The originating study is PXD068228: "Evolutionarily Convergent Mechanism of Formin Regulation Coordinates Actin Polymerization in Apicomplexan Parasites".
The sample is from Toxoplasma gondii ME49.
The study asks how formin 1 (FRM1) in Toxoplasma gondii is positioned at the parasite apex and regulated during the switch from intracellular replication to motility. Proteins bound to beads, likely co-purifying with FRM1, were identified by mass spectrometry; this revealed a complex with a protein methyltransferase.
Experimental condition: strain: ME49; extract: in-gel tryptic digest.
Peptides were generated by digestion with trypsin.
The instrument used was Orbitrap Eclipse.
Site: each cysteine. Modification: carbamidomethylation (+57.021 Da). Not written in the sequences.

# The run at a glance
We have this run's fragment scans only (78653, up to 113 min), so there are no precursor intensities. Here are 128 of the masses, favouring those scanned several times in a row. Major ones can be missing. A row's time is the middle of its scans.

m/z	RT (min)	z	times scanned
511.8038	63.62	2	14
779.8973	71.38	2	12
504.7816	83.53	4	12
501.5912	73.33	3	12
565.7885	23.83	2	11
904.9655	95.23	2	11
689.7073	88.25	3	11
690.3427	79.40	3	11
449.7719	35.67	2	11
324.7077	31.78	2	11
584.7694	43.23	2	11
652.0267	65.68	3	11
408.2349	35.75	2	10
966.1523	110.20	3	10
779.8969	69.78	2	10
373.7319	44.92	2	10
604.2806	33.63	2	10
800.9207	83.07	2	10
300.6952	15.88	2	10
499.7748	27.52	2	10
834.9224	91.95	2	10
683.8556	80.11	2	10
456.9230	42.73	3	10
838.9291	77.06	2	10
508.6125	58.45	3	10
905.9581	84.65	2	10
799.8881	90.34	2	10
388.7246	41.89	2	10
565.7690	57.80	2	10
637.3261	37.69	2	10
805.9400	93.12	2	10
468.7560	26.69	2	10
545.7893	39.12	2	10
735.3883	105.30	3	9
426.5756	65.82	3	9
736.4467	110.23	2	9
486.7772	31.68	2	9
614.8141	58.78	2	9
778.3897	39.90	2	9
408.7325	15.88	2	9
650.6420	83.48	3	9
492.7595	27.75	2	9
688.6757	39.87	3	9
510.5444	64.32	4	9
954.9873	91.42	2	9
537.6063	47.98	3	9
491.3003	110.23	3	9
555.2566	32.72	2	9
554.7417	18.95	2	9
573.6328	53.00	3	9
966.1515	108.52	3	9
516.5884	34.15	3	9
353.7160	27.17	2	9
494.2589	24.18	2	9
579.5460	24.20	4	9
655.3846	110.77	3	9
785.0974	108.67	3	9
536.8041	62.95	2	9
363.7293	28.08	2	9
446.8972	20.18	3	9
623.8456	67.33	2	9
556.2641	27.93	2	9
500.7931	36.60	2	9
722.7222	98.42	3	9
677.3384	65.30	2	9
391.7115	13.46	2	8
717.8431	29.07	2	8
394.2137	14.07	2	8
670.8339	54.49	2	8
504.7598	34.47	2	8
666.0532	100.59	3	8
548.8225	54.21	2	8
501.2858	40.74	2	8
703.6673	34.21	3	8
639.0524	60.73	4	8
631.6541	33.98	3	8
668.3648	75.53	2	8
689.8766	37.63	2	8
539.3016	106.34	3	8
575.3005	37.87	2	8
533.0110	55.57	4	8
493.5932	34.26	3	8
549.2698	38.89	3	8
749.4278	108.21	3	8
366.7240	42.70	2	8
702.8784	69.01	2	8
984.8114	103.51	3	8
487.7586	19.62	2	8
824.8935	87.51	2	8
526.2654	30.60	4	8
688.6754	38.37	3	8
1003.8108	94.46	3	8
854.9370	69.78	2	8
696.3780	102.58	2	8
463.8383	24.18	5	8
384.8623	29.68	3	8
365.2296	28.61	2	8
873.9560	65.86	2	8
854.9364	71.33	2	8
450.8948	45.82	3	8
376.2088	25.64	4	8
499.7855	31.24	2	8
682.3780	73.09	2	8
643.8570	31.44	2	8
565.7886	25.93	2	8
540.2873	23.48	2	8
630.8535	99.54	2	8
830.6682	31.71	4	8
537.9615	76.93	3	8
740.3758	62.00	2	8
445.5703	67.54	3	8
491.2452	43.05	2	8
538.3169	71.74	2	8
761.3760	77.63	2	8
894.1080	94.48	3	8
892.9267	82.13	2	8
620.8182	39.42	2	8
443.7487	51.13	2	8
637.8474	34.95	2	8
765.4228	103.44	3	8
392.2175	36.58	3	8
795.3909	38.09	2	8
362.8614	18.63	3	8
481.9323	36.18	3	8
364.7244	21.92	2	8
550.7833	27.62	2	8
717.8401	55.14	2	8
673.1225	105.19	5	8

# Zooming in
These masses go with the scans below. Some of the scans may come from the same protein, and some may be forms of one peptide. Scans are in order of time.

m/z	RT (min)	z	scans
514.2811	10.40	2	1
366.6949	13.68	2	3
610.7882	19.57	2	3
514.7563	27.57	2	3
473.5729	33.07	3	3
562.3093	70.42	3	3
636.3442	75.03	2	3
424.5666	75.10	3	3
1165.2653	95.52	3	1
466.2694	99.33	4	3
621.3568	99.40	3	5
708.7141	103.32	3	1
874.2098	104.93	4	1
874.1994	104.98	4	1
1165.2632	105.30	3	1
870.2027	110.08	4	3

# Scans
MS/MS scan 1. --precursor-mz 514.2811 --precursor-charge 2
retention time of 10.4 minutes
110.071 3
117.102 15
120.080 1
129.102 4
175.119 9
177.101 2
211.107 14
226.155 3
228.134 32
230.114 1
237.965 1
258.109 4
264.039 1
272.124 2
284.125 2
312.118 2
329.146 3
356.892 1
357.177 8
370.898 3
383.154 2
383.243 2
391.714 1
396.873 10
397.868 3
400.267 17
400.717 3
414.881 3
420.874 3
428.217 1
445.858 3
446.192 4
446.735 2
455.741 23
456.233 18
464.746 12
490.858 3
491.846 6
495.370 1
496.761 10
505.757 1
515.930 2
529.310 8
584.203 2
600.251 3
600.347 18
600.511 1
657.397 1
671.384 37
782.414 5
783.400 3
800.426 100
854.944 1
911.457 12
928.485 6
Fragment matches: [(175.119, "y1 +R"), (400.267, "y3 +PK"), (529.310, "y4 +E"), (600.347, "y5 +A"), (671.384, "y6 +A"), (800.426, "y7 +E"), (400.717, "y7++"), (928.485, "y8 +Q"), (464.746, "y8++"), (228.134, "b2 +VQ"), (357.177, "b3 +E"), (428.217, "b4 +A"), (383.243, "y3-NH3"), (782.414, "y7-H2O"), (783.400, "y7-NH3"), (391.714, "y7-H2O++"), (911.457, "y8-NH3"), (455.741, "y8-H2O++"), (456.233, "y8-NH3++"), (211.107, "b2-NH3"), (226.155, "int. PK"), (230.114, "int. QE-CO"), (258.109, "int. QE"), (272.124, "int. EAA"), (329.146, "int. QEA")]
Best match: VQEAAEPKR
Match probability: 99%
Competing matches: n/a
Source protein: Citrate synthase (TGME49_268890, S8GIJ1)

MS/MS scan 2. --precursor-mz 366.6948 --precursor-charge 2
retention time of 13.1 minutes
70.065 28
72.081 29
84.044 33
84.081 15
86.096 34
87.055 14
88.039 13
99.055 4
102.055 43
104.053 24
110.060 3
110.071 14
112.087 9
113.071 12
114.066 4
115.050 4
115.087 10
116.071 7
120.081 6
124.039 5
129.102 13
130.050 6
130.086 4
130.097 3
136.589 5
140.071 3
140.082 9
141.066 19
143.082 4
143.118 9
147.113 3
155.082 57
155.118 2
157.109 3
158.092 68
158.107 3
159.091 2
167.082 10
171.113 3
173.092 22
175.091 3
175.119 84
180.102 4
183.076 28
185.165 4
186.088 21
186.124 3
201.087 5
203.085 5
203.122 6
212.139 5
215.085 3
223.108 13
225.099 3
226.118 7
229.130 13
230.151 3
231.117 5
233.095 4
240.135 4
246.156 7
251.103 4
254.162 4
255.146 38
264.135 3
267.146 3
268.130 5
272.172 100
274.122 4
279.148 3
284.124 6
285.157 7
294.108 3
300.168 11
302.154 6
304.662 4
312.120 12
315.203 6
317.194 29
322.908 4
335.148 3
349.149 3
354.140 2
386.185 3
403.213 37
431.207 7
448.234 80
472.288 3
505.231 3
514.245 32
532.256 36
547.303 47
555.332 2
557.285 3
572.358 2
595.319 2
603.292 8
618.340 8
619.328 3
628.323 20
Fragment matches: [(175.119, "y1 +R"), (246.156, "y2 +A"), (317.194, "y3 +A"), (448.234, "y4 +M"), (547.303, "y5 +V"), (618.340, "y6 +A"), (186.088, "b2 +NA"), (285.157, "b3 +V"), (157.109, "y1-H2O"), (229.130, "y2-NH3"), (300.168, "y3-NH3"), (431.207, "y4-NH3"), (267.146, "b3-H2O"), (268.130, "b3-NH3"), (87.055, "a1"), (158.092, "a2"), (274.122, "int. MAA"), (302.154, "int. AVM"), (72.081, "V immonium"), (104.053, "M immonium"), (112.087, "R-NH3 immonium")]
Best match: NAVMAAR
Match probability: 99%
Competing matches: n/a
Source protein: Citrate synthase (TGME49_268890, S8GIJ1)

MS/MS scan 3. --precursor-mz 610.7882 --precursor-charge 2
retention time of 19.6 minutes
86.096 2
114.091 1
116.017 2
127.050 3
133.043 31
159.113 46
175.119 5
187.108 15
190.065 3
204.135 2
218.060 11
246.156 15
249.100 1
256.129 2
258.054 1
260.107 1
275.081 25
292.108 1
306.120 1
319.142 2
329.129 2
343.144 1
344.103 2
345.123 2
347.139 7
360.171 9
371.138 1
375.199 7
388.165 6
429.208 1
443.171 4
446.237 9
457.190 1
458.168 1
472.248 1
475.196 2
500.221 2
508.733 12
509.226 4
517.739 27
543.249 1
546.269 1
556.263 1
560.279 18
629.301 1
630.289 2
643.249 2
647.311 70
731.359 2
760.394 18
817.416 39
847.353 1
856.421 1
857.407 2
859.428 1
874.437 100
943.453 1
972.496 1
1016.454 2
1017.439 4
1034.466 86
Fragment matches: [(175.119, "y1 +R"), (246.156, "y2 +A"), (375.199, "y3 +E"), (446.237, "y4 +A"), (560.279, "y5 +N"), (647.311, "y6 +S"), (760.394, "y7 +L"), (817.416, "y8 +G"), (874.437, "y9 +G"), (1034.466, "y10 +C"), (517.739, "y10++"), (187.108, "b2 +SV"), (347.139, "b3 +C"), (429.208, "y4-NH3"), (543.249, "y5-NH3"), (629.301, "y6-H2O"), (630.289, "y6-NH3"), (856.421, "y9-H2O"), (857.407, "y9-NH3"), (1016.454, "y10-H2O"), (1017.439, "y10-NH3"), (508.733, "y10-H2O++"), (509.226, "y10-NH3++"), (329.129, "b3-H2O"), (443.171, "b5-H2O"), (159.113, "a2"), (319.142, "a3"), (190.065, "int. CG-CO"), (218.060, "int. CG"), (260.107, "int. VC"), (275.081, "int. CGG"), (388.165, "int. CGGL"), (86.096, "L/I immonium"), (133.043, "C(cam) immonium")]
Best match: SVCGGLSNAEAR
Match probability: 99%
Competing matches: n/a
Source protein: Citrate synthase (TGME49_268890, S8GIJ1)

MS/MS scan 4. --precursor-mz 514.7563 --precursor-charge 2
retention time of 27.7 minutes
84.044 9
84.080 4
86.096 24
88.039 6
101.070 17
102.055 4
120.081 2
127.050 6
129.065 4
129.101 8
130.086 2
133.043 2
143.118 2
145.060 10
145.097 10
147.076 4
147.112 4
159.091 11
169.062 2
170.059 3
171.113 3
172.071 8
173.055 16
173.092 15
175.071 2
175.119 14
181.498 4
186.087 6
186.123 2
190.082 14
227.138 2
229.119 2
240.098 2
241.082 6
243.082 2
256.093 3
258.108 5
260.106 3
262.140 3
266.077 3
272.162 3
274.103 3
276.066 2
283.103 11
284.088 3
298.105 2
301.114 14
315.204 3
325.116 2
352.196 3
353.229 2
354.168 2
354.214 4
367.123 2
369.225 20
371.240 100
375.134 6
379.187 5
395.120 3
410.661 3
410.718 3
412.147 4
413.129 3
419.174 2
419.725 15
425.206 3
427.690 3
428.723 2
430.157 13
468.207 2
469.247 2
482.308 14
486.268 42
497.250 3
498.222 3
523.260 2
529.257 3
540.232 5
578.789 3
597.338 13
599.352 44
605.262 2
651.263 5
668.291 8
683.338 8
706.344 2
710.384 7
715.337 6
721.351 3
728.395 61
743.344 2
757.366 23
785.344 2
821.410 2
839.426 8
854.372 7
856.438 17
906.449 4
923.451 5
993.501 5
Fragment matches: [(175.119, "y1 +R"), (371.240, "y3 +PV"), (486.268, "y4 +D"), (599.352, "y5 +I"), (728.395, "y6 +E"), (173.055, "b2 +DG"), (301.114, "b3 +Q"), (430.157, "b4 +E"), (353.229, "y3-H2O"), (354.214, "y3-NH3"), (710.384, "y6-H2O"), (839.426, "y7-NH3"), (419.725, "y7-H2O++"), (283.103, "b3-H2O"), (284.088, "b3-NH3"), (412.147, "b4-H2O"), (413.129, "b4-NH3"), (88.039, "a1"), (145.060, "a2"), (186.087, "int. GQ"), (229.119, "int. ID"), (240.098, "int. QE-H2O"), (258.108, "int. QE"), (84.044, "E-H2O immonium"), (86.096, "L/I immonium"), (101.070, "Q immonium"), (102.055, "E immonium")]
Best match: DGQEIDPVR
Match probability: 99%
Competing matches: n/a
Source protein: Citrate synthase (TGME49_268890, S8GIJ1)

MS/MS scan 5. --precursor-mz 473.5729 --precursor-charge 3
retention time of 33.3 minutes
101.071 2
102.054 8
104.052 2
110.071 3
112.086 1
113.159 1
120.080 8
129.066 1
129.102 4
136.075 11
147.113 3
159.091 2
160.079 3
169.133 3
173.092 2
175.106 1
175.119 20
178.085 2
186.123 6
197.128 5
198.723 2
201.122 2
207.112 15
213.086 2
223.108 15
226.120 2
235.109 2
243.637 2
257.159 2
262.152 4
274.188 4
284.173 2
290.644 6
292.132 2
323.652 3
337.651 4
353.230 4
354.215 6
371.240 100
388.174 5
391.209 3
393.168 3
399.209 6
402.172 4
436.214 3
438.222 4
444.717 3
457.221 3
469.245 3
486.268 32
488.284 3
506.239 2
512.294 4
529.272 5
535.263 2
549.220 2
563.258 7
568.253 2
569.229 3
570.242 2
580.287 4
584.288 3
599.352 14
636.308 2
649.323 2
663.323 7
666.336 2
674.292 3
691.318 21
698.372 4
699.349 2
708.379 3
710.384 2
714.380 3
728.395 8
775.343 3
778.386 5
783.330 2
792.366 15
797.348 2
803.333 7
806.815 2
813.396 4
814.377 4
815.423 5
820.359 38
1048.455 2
Compared with scan 4, this peptide measures about 390.20 Da heavier. Recurring here: scan 4's y1, y3, y4, y5 and y6. Moved by the same mass: scan 4's b2 to 563.258 (b5 here), b3 to 691.318 (b6 here), b4 to 820.359 (b7 here).
Fragment matches: [(175.119, "y1 +R"), (274.188, "y2 +V"), (371.240, "y3 +P"), (186.123, "y3++"), (486.268, "y4 +D"), (243.637, "y4++"), (599.352, "y5 +I"), (728.395, "y6 +E"), (666.336, "y11++"), (235.109, "b2 +SF"), (391.209, "b3 +R"), (506.239, "b4 +D"), (563.258, "b5 +G"), (691.318, "b6 +Q"), (820.359, "b7 +E"), (257.159, "y2-NH3"), (353.230, "y3-H2O"), (354.215, "y3-NH3"), (469.245, "y4-NH3"), (710.384, "y6-H2O"), (584.288, "y10-NH3++"), (674.292, "b6-NH3"), (337.651, "b6-NH3++"), (803.333, "b7-NH3"), (402.172, "b7-NH3++"), (207.112, "a2"), (535.263, "a5"), (663.323, "a6"), (792.366, "a7"), (169.133, "int. PV-CO"), (197.128, "int. PV"), (213.086, "int. DP"), (101.071, "Q immonium"), (102.054, "E immonium"), (112.086, "R-NH3 immonium"), (120.080, "F immonium")]
Best match: SFRDGQEIDPVR
Match probability: 99%
Competing matches: n/a
Source protein: Citrate synthase (TGME49_268890, S8GIJ1)

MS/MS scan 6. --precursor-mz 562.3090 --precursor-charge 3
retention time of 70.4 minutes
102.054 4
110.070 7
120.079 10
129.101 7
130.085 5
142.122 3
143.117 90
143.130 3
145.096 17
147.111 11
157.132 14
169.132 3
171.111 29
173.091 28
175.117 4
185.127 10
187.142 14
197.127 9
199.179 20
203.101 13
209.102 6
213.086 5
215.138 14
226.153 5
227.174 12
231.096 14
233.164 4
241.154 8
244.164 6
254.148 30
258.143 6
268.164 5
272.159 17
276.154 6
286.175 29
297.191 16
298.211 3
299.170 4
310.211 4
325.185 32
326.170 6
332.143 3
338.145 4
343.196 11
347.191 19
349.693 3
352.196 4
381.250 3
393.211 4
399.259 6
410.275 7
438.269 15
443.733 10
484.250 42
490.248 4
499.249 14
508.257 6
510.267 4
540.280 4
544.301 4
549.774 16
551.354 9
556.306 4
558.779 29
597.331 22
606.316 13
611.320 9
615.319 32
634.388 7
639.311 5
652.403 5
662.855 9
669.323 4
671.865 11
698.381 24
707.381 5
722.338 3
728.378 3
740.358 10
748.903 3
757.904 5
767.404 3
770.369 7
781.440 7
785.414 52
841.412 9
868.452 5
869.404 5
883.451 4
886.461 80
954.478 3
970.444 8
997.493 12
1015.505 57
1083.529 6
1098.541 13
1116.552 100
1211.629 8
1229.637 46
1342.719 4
Fragment matches: [(147.111, "y1 +K"), (276.154, "y2 +E"), (347.191, "y3 +A"), (484.250, "y4 +H"), (597.331, "y5 +L"), (299.170, "y5++"), (698.381, "y6 +T"), (349.693, "y6++"), (785.414, "y7 +S"), (393.211, "y7++"), (886.461, "y8 +T"), (443.733, "y8++"), (1015.505, "y9 +E"), (508.257, "y9++"), (1116.552, "y10 +T"), (558.779, "y10++"), (1229.637, "y11 +L"), (615.319, "y11++"), (1342.719, "y12 +I"), (671.865, "y12++"), (707.381, "y13++ +A"), (757.904, "y14++ +T"), (171.111, "b2 +GL"), (272.159, "b3 +T"), (343.196, "b4 +A"), (129.101, "y1-H2O"), (130.085, "y1-NH3"), (258.143, "y2-H2O"), (767.404, "y7-H2O"), (868.452, "y8-H2O"), (997.493, "y9-H2O"), (499.249, "y9-H2O++"), (1098.541, "y10-H2O"), (549.774, "y10-H2O++"), (1211.629, "y11-H2O"), (606.316, "y11-H2O++"), (662.855, "y12-H2O++"), (748.903, "y14-H2O++"), (254.148, "b3-H2O"), (325.185, "b4-H2O"), (438.269, "b5-H2O"), (551.354, "b6-H2O"), (652.403, "b7-H2O"), (781.440, "b8-H2O"), (143.117, "a2"), (244.164, "a3"), (556.306, "prec-H2O+++"), (145.096, "int. TA-CO"), (157.132, "int. AI-CO"), (173.091, "int. TA"), (185.127, "int. AI"), (187.142, "int. LT-CO"), (197.127, "int. LT-H2O"), (199.179, "int. IL-CO"), (203.101, "int. TE-CO"), (209.102, "int. HA"), (213.086, "int. TE-H2O"), (215.138, "int. LT"), (227.174, "int. IL"), (231.096, "int. TE"), (268.164, "int. LTA-H2O"), (286.175, "int. LTA"), (298.211, "int. AIL"), (332.143, "int. TET"), (338.145, "int. HAE"), (352.196, "int. TLH"), (399.259, "int. LTAI"), (102.054, "E immonium"), (110.070, "H immonium")]
Best match: GLTAILTETSTLHAEK
Match probability: 99%
Competing matches: n/a
Source protein: Citrate synthase (TGME49_268890, S8GIJ1)

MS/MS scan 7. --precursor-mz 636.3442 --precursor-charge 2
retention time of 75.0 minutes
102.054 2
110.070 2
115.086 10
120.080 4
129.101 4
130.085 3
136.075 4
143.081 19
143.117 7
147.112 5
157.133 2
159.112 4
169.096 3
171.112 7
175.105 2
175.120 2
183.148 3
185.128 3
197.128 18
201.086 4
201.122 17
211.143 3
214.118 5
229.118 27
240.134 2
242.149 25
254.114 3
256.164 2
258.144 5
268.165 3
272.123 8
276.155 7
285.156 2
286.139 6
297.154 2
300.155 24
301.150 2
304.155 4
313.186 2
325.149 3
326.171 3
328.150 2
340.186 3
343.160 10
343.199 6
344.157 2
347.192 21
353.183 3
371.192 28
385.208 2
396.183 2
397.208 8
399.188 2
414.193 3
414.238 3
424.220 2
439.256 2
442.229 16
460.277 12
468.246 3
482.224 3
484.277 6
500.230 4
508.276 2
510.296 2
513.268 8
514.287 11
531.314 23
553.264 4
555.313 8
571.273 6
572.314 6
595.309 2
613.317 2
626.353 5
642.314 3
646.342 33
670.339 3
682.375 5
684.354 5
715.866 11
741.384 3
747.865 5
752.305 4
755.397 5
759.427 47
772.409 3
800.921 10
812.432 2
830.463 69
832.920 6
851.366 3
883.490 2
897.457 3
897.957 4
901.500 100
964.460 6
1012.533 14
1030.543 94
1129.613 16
Fragment matches: [(147.112, "y1 +K"), (276.155, "y2 +E"), (347.192, "y3 +A"), (460.277, "y4 +L"), (531.314, "y5 +A"), (646.342, "y6 +D"), (759.427, "y7 +L"), (830.463, "y8 +A"), (901.500, "y9 +A"), (1030.543, "y10 +E"), (1129.613, "y11 +V"), (143.081, "b2 +AA"), (242.149, "b3 +V"), (371.192, "b4 +E"), (442.229, "b5 +A"), (513.268, "b6 +A"), (626.353, "b7 +L"), (741.384, "b8 +D"), (129.101, "y1-H2O"), (130.085, "y1-NH3"), (258.144, "y2-H2O"), (514.287, "y5-NH3"), (883.490, "y9-H2O"), (1012.533, "y10-H2O"), (353.183, "b4-H2O"), (424.220, "b5-H2O"), (115.086, "a2"), (343.199, "a4"), (414.238, "a5"), (143.117, "int. AV-CO"), (157.133, "int. AL-CO"), (171.112, "int. AV"), (185.128, "int. AL"), (201.086, "int. EA"), (201.122, "int. VE-CO"), (229.118, "int. VE"), (254.114, "int. EAA-H2O"), (256.164, "int. AAL"), (272.123, "int. EAA"), (300.155, "int. AVE"), (385.208, "int. EAAL"), (102.054, "E immonium")]
Best match: AAVEAALDALAEK
Match probability: 99%
Competing matches: n/a
Source protein: Citrate synthase (TGME49_268890, S8GIJ1)

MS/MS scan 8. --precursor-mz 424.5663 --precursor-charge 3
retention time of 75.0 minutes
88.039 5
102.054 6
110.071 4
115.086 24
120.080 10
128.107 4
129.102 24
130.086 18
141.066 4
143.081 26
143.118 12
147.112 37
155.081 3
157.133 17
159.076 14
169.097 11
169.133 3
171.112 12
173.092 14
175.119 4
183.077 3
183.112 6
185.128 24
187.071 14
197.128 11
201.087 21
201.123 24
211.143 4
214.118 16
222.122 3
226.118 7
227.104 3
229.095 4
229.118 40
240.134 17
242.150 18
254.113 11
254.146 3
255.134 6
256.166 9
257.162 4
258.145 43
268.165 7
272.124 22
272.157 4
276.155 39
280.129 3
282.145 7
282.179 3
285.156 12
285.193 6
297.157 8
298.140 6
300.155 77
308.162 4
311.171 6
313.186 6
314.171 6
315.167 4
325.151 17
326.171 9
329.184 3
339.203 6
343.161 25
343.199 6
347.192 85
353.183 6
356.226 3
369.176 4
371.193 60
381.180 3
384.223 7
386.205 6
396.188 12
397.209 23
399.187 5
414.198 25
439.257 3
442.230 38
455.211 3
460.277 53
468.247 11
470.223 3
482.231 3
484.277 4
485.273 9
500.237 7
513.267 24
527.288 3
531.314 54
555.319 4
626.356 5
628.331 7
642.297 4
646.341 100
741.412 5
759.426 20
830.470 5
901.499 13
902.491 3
The same neutral mass as scan 7, in a different charge state and at about the same time. The peaks in common include scan 7's y2, y3, y4, y5, y6, y7, y8 and y9.
Fragment matches: [(147.112, "y1 +K"), (276.155, "y2 +E"), (347.192, "y3 +A"), (460.277, "y4 +L"), (531.314, "y5 +A"), (646.341, "y6 +D"), (759.426, "y7 +L"), (830.470, "y8 +A"), (901.499, "y9 +A"), (143.081, "b2 +AA"), (242.150, "b3 +V"), (371.193, "b4 +E"), (442.230, "b5 +A"), (513.267, "b6 +A"), (626.356, "b7 +L"), (129.102, "y1-H2O"), (130.086, "y1-NH3"), (258.145, "y2-H2O"), (329.184, "y3-H2O"), (628.331, "y6-H2O"), (741.412, "y7-H2O"), (353.183, "b4-H2O"), (115.086, "a2"), (343.199, "a4"), (485.273, "a6"), (143.118, "int. AV-CO"), (157.133, "int. AL-CO"), (159.076, "int. DA-CO"), (171.112, "int. AV"), (173.092, "int. EA-CO"), (183.077, "int. EA-H2O"), (185.128, "int. AL"), (187.071, "int. DA"), (201.087, "int. EA"), (201.123, "int. VE-CO"), (229.118, "int. VE"), (254.113, "int. EAA-H2O"), (256.166, "int. AAL"), (272.124, "int. EAA"), (282.145, "int. AVE-H2O"), (300.155, "int. AVE"), (314.171, "int. LAE"), (88.039, "D immonium"), (102.054, "E immonium")]
Best match: AAVEAALDALAEK
Match probability: 99%
Competing matches: n/a
Source protein: Citrate synthase (TGME49_268890, S8GIJ1)

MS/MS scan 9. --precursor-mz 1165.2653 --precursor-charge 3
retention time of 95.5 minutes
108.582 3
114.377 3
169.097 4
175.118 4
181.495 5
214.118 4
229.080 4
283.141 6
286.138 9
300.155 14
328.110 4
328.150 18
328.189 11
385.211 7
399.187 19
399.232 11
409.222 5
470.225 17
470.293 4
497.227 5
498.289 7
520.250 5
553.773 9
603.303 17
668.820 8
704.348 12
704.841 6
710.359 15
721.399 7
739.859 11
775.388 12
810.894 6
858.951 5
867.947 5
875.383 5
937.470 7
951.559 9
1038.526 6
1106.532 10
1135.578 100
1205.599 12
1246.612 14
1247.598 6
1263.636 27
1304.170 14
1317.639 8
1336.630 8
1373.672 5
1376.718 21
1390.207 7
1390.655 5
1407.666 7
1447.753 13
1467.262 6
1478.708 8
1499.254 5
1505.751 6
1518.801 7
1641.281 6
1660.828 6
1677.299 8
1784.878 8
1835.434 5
Fragment matches: [(175.118, "y1 +R"), (409.222, "y3 +AY"), (721.399, "y6 +LAQ"), (937.470, "y8 +SE"), (1038.526, "y9 +T"), (1135.578, "y10 +P"), (1263.636, "y11 +Q"), (1376.718, "y12 +L"), (1447.753, "y13 +A"), (1518.801, "y14 +A"), (328.189, "b3 +VLD"), (498.289, "b5 +AV"), (520.250, "y4-NH3"), (1246.612, "y11-NH3"), (214.118, "int. AAA"), (286.138, "int. DAV"), (300.155, "int. LDA")]
Best match: VLDAVPPSTHPMTQLVM[+15.9949]AAAALQPTSELAQAYR
Match probability: 55%
Competing matches: VLDAVPPSTHPM[+15.9949]TQLVMAAAALQPTSELAQAYR [35%]
Same sequence; the site is what is uncertain.
Source protein: Citrate synthase (TGME49_268890, S8GIJ1)

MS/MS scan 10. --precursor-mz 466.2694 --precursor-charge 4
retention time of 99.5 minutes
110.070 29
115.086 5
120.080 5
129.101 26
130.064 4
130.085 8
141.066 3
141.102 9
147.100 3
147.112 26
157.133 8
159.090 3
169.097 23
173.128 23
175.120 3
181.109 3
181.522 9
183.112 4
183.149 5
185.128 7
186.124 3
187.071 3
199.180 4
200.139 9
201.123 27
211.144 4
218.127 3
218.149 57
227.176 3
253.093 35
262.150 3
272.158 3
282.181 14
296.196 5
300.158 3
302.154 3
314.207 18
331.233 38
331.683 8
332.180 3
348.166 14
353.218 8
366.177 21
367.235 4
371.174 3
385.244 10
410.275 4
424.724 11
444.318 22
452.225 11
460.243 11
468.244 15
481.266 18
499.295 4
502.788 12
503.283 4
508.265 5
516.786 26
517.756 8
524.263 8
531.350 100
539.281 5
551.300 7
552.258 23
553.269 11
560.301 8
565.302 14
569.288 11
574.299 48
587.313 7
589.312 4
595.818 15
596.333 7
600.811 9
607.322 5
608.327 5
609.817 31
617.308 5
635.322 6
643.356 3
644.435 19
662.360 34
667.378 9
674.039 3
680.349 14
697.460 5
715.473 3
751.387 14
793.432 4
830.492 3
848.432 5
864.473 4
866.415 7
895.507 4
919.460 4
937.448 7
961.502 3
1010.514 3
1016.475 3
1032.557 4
Fragment matches: [(147.112, "y1 +K"), (218.149, "y2 +A"), (331.233, "y3 +I"), (444.318, "y4 +L"), (531.350, "y5 +S"), (644.435, "y6 +L"), (715.473, "y7 +A"), (830.492, "y8 +D"), (253.093, "b2 +HD"), (366.177, "b3 +L"), (552.258, "b4 +W"), (680.349, "b5 +K"), (848.432, "b7 +PA"), (424.724, "b7++"), (481.266, "b8++ +L"), (1032.557, "b9 +A"), (516.786, "b9++"), (574.299, "b10++ +D"), (609.817, "b11++ +A"), (129.101, "y1-H2O"), (130.085, "y1-NH3"), (200.139, "y2-H2O"), (201.123, "y2-NH3"), (314.207, "y3-NH3"), (697.460, "y7-H2O"), (499.295, "y10-NH3++"), (348.166, "b3-H2O"), (508.265, "b9-NH3++"), (600.811, "b11-H2O++"), (524.263, "a4"), (141.102, "int. PA-CO"), (157.133, "int. AL-CO"), (169.097, "int. PA"), (185.128, "int. AL"), (187.071, "int. AD"), (199.180, "int. LI-CO"), (227.176, "int. LI"), (282.181, "int. PAL"), (300.158, "int. LAD"), (353.218, "int. PALA"), (385.244, "int. ALSL"), (410.275, "int. KPAL"), (468.244, "int. PALAD"), (539.281, "int. PALADA"), (110.070, "H immonium"), (159.090, "W immonium")]
Best match: HDLWKPALADALSLIAK
Match probability: 99%
Competing matches: n/a
Source protein: Citrate synthase (TGME49_268890, S8GIJ1)

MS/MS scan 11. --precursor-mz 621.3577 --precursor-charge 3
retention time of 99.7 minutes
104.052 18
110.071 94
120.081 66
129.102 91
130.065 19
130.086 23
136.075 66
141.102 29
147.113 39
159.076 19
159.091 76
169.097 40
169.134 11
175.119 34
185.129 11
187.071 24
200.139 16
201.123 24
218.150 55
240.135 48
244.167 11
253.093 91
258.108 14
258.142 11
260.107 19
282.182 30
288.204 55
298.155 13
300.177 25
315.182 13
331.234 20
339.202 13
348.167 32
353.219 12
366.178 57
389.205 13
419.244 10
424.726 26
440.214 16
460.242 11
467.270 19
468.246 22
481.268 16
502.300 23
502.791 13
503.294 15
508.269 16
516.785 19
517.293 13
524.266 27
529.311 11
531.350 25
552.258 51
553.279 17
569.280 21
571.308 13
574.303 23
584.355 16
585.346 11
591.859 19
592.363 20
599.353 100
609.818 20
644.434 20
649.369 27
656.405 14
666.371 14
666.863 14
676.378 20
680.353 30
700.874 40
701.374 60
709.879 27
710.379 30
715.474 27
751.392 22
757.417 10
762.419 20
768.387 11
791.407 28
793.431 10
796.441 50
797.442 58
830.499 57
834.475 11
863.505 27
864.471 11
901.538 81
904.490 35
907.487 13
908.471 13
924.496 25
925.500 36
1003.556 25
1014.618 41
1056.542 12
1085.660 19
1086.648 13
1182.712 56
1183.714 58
Same neutral mass as scan 10, in a different charge state and at about the same time. Recurring here: scan 10's b11++, y1, y2, y3, y5, y6, y7 and y8.
Fragment matches: [(147.113, "y1 +K"), (218.150, "y2 +A"), (331.234, "y3 +I"), (531.350, "y5 +SL"), (644.434, "y6 +L"), (715.474, "y7 +A"), (830.499, "y8 +D"), (901.538, "y9 +A"), (1014.618, "y10 +L"), (1085.660, "y11 +A"), (1182.712, "y12 +P"), (591.859, "y12++"), (253.093, "b2 +HD"), (366.178, "b3 +L"), (552.258, "b4 +W"), (680.353, "b5 +K"), (389.205, "b6++ +P"), (424.726, "b7++ +A"), (481.268, "b8++ +L"), (516.785, "b9++ +A"), (574.303, "b10++ +D"), (609.818, "b11++ +A"), (709.879, "b13++ +LS"), (129.102, "y1-H2O"), (130.086, "y1-NH3"), (200.139, "y2-H2O"), (201.123, "y2-NH3"), (348.167, "b3-H2O"), (508.269, "b9-NH3++"), (700.874, "b13-H2O++"), (757.417, "b14-H2O++"), (524.266, "a4"), (141.102, "int. PA-CO"), (159.076, "int. AD-CO"), (169.097, "int. PA"), (185.129, "int. AL"), (187.071, "int. AD"), (258.108, "int. ADA"), (282.182, "int. PAL"), (315.182, "int. WK"), (353.219, "int. PALA"), (468.246, "int. PALAD"), (110.071, "H immonium"), (159.091, "W immonium"), (592.363, "y12++ 13C"), (701.374, "b13-H2O++ 13C"), (710.379, "b13++ 13C"), (1183.714, "y12 13C")]
Best match: HDLWKPALADALSLIAK
Match probability: 99%
Competing matches: n/a
Source protein: Citrate synthase (TGME49_268890, S8GIJ1)

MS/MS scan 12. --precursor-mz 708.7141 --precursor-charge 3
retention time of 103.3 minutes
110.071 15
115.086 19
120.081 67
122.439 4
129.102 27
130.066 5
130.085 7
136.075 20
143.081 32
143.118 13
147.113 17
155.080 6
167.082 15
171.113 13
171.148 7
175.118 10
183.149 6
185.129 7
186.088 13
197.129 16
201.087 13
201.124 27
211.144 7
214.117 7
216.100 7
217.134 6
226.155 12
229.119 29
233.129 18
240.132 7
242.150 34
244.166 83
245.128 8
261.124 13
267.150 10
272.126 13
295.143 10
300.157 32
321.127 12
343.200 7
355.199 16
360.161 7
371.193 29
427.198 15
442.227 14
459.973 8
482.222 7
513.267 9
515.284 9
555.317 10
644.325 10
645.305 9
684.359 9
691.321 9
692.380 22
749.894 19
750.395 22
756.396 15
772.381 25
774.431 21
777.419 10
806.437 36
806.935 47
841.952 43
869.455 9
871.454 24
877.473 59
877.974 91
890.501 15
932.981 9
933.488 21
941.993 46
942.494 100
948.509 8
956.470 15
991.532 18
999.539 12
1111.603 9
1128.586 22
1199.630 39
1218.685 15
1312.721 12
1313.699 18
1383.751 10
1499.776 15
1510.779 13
Compared with scan 8, this peptide measures about 852.44 Da heavier. The peaks in common include that scan's b2, b3, b4, b5, b6 and y1. Shifted by that mass: scan 8's y2 to 1128.586 (y10 here), y3 to 1199.630 (y11 here), y4 to 1312.721 (y12 here), y5 to 1383.751 (y13 here).
Fragment matches: [(147.113, "y1 +K"), (244.166, "y2 +P"), (515.284, "y5 +AAE"), (644.325, "y6 +E"), (772.381, "y7 +Q"), (871.454, "y8 +V"), (999.539, "y9 +K"), (1128.586, "y10 +E"), (1199.630, "y11 +A"), (1312.721, "y12 +L"), (1383.751, "y13 +A"), (692.380, "y13++"), (749.894, "y14++ +D"), (806.437, "y15++ +L"), (841.952, "y16++ +A"), (877.473, "y17++ +A"), (941.993, "y18++ +E"), (991.532, "y19++ +V"), (143.081, "b2 +AA"), (242.150, "b3 +V"), (371.193, "b4 +E"), (442.227, "b5 +A"), (513.267, "b6 +A"), (129.102, "y1-H2O"), (130.085, "y1-NH3"), (226.155, "y2-H2O"), (355.199, "y3-H2O"), (214.117, "y4-NH3++"), (932.981, "y18-H2O++"), (933.488, "y18-NH3++"), (115.086, "a2"), (343.200, "a4"), (143.118, "int. AV-CO"), (171.113, "int. AV"), (185.129, "int. AL"), (201.087, "int. EA"), (201.124, "int. VE-CO"), (229.119, "int. VE"), (272.126, "int. EAA"), (300.157, "int. AVE"), (750.395, "y14++ 13C"), (806.935, "y15++ 13C"), (877.974, "y17++ 13C"), (942.494, "y18++ 13C")]
Best match: AAVEAALDALAEKVQEAAEPK
Match probability: 99%
Competing matches: n/a
Source protein: Citrate synthase (TGME49_268890, S8GIJ1)

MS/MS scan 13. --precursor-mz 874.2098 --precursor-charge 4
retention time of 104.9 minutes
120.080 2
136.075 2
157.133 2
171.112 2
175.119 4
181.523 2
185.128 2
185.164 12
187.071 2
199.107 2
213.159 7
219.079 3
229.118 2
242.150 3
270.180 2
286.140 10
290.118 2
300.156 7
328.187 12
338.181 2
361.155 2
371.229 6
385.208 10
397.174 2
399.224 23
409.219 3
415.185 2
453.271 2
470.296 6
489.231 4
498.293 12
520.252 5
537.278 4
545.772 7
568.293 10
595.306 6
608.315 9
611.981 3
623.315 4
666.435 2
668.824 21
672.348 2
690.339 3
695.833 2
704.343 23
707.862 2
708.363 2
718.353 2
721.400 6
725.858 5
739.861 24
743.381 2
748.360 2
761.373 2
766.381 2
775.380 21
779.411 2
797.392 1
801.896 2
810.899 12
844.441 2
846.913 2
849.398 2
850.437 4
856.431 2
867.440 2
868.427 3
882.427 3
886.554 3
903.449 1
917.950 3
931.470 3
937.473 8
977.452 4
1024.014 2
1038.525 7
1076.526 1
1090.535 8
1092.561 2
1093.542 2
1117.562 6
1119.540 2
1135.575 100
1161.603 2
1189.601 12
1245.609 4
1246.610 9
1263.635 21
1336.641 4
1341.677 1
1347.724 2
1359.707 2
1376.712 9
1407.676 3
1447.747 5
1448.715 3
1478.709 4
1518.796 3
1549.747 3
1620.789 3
Fragment matches: [(175.119, "y1 +R"), (338.181, "y2 +Y"), (409.219, "y3 +A"), (537.278, "y4 +Q"), (608.315, "y5 +A"), (721.400, "y6 +L"), (850.437, "y7 +E"), (937.473, "y8 +S"), (1038.525, "y9 +T"), (1135.575, "y10 +P"), (568.293, "y10++"), (1263.635, "y11 +Q"), (1376.712, "y12 +L"), (1447.747, "y13 +A"), (1518.796, "y14 +A"), (213.159, "b2 +VL"), (328.187, "b3 +D"), (399.224, "b4 +A"), (498.293, "b5 +V"), (623.315, "b12++"), (1024.014, "b20++"), (520.252, "y4-NH3"), (1117.562, "y10-H2O"), (1246.610, "y11-NH3"), (185.164, "a2"), (371.229, "a4"), (470.296, "a5"), (157.133, "int. AL-CO"), (171.112, "int. AV"), (185.128, "int. AL"), (187.071, "int. DA"), (199.107, "int. PT"), (219.079, "int. M[+15.9949]A"), (229.118, "int. LD"), (242.150, "int. QL"), (286.140, "int. DAV"), (290.118, "int. M[+15.9949]AA"), (300.156, "int. LDA"), (361.155, "int. MTQ"), (415.185, "int. PTSE"), (136.075, "Y immonium")]
Best match: VLDAVPPSTHPMTQLVM[+15.9949]AAAALQPTSELAQAYR
Match probability: 65%
Competing matches: VLDAVPPSTHPM[+15.9949]TQLVMAAAALQPTSELAQAYR [25%]
Same sequence; the site is what is uncertain.
Source protein: Citrate synthase (TGME49_268890, S8GIJ1)

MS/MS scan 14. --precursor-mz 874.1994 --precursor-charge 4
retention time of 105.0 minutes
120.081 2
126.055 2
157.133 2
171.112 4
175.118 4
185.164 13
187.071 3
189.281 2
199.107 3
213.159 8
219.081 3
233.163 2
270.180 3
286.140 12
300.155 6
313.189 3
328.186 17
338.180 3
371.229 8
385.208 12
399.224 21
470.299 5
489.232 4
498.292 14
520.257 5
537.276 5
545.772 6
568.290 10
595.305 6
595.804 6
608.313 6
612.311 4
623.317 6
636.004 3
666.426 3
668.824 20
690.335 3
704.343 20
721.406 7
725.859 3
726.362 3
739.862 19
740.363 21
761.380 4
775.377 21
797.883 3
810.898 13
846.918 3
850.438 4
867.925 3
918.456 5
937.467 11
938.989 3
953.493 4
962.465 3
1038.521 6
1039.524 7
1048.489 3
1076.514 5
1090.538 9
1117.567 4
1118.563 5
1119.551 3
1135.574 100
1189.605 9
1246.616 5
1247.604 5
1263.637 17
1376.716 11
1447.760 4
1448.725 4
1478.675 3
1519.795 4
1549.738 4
Fragment matches: [(175.118, "y1 +R"), (338.180, "y2 +Y"), (537.276, "y4 +QA"), (608.313, "y5 +A"), (721.406, "y6 +L"), (850.438, "y7 +E"), (937.467, "y8 +S"), (1038.521, "y9 +T"), (1135.574, "y10 +P"), (568.290, "y10++"), (1263.637, "y11 +Q"), (1376.716, "y12 +L"), (1447.760, "y13 +A"), (213.159, "b2 +VL"), (328.186, "b3 +D"), (399.224, "b4 +A"), (498.292, "b5 +V"), (623.317, "b12++"), (520.257, "y4-NH3"), (1117.567, "y10-H2O"), (1246.616, "y11-NH3"), (185.164, "a2"), (371.229, "a4"), (470.299, "a5"), (171.112, "int. AV"), (187.071, "int. DA"), (199.107, "int. PT"), (219.081, "int. M[+15.9949]A"), (286.140, "int. DAV"), (300.155, "int. LDA"), (313.189, "int. ALQ"), (1039.524, "y9 13C"), (1118.563, "y10-H2O 13C")]
Best match: VLDAVPPSTHPMTQLVM[+15.9949]AAAALQPTSELAQAYR
Match probability: 85%
Competing matches: VLDAVPPSTHPM[+15.9949]TQLVMAAAALQPTSELAQAYR [15%]
Same sequence; the site is what is uncertain.
Source protein: Citrate synthase (TGME49_268890, S8GIJ1)

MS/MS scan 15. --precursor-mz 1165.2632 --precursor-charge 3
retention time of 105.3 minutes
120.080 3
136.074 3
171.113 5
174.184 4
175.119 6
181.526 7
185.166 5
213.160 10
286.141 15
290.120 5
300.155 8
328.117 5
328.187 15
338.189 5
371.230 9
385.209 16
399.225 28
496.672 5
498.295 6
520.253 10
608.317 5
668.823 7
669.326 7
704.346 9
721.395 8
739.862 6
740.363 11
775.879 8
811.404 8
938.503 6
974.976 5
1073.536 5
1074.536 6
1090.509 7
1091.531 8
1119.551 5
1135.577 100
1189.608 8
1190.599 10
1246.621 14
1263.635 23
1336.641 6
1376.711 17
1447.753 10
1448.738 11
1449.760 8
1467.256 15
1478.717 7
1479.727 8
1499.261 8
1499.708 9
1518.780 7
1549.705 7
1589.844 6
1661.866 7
Fragment matches: [(175.119, "y1 +R"), (338.189, "y2 +Y"), (608.317, "y5 +AQA"), (721.395, "y6 +L"), (1135.577, "y10"), (1263.635, "y11 +Q"), (1376.711, "y12 +L"), (1447.753, "y13 +A"), (1518.780, "y14 +A"), (1589.844, "y15 +A"), (1190.599, "y22++"), (213.160, "b2 +VL"), (328.187, "b3 +D"), (399.225, "b4 +A"), (498.295, "b5 +V"), (520.253, "y4-NH3"), (1246.621, "y11-NH3"), (185.166, "a2"), (371.230, "a4"), (171.113, "int. AV"), (286.141, "int. DAV"), (300.155, "int. LDA"), (136.074, "Y immonium")]
Best match: VLDAVPPSTHPM[+15.9949]TQLVMAAAALQPTSELAQAYR
Match probability: 45%
Competing matches: VLDAVPPSTHPMTQLVM[+15.9949]AAAALQPTSELAQAYR [40%]
Same sequence; the site is what is uncertain.
Source protein: Citrate synthase (TGME49_268890, S8GIJ1)

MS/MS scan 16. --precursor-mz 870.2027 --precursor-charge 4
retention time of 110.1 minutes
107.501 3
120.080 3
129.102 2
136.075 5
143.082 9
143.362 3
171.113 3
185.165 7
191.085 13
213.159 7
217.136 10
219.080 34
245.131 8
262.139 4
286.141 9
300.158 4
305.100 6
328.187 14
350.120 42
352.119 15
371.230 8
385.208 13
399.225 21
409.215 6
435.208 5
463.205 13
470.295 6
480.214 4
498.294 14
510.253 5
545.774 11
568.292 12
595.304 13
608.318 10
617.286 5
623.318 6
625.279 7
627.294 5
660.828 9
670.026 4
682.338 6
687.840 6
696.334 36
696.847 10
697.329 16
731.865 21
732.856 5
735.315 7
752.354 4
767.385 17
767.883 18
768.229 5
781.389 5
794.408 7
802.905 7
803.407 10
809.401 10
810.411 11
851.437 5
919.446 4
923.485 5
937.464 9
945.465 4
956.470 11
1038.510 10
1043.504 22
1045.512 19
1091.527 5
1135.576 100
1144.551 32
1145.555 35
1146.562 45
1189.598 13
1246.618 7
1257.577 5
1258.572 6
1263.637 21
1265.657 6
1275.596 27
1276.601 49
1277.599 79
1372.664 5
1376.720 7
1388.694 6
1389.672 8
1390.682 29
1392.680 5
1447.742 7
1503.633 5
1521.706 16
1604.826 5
Against scan 14, the neutral mass is about 15.99 Da lighter. Shared peaks include that scan's y5, y8, y9, y10, y10++, y11, y12 and y13.
Fragment matches: [(409.215, "y3 +AYR"), (608.318, "y5 +AQ"), (937.464, "y8 +SEL"), (1038.510, "y9 +T"), (1135.576, "y10 +P"), (568.292, "y10++"), (1263.637, "y11 +Q"), (1376.720, "y12 +L"), (1447.742, "y13 +A"), (213.159, "b2 +VL"), (328.187, "b3 +D"), (399.225, "b4 +A"), (498.294, "b5 +V"), (623.318, "b12++"), (794.408, "b15++ +TQL"), (1246.618, "y11-NH3"), (185.165, "a2"), (371.230, "a4"), (470.295, "a5"), (286.141, "int. DAV"), (300.158, "int. LDA"), (136.075, "Y immonium")]
Best match: VLDAVPPSTHPMTQLVMAAAALQPTSELAQAYR
Match probability: 90%
Competing matches: n/a
Source protein: Citrate synthase (TGME49_268890, S8GIJ1)
Probable second peptide in the scan: SMMIMTSFIADTFDK (2+), giving b2 219.080, y2 262.139, b3 350.120, b4 463.205, y4 510.253, y7 809.401, y8 956.470, y9 1043.504, y10 1144.551, y11 1275.596

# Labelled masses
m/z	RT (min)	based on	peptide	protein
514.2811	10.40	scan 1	VQEAAEPKR	Citrate synthase (S8GIJ1)
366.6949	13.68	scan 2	NAVMAAR	Citrate synthase (S8GIJ1)
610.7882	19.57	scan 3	SVCGGLSNAEAR	Citrate synthase (S8GIJ1)
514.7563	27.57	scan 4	DGQEIDPVR	Citrate synthase (S8GIJ1)
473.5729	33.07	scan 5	SFRDGQEIDPVR	Citrate synthase (S8GIJ1)
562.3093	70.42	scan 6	GLTAILTETSTLHAEK	Citrate synthase (S8GIJ1)
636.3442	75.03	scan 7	AAVEAALDALAEK	Citrate synthase (S8GIJ1)
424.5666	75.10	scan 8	AAVEAALDALAEK	Citrate synthase (S8GIJ1)
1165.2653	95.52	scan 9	VLDAVPPSTHPMTQLVM[+15.9949]AAAALQPTSELAQAYR (site uncertain)	Citrate synthase (S8GIJ1)
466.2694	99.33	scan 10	HDLWKPALADALSLIAK	Citrate synthase (S8GIJ1)
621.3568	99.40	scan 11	HDLWKPALADALSLIAK	Citrate synthase (S8GIJ1)
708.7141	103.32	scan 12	AAVEAALDALAEKVQEAAEPK	Citrate synthase (S8GIJ1)
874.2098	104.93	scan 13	VLDAVPPSTHPMTQLVM[+15.9949]AAAALQPTSELAQAYR (site uncertain)	Citrate synthase (S8GIJ1)
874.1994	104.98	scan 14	VLDAVPPSTHPMTQLVM[+15.9949]AAAALQPTSELAQAYR (site uncertain)	Citrate synthase (S8GIJ1)
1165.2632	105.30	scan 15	VLDAVPPSTHPM[+15.9949]TQLVMAAAALQPTSELAQAYR (site uncertain)	Citrate synthase (S8GIJ1)
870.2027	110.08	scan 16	VLDAVPPSTHPMTQLVMAAAALQPTSELAQAYR	Citrate synthase (S8GIJ1)

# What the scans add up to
- Scans 1, 2, 3, 4, 5, 6, 7, 8, 9, 10, 11, 12, 13, 14, 15 and 16: 10 peptides of Citrate synthase (TGME49_268890, S8GIJ1). These scans cover residues 93-126, 155-170, 246-278, 285-308 and 313-324 of its 560 residues.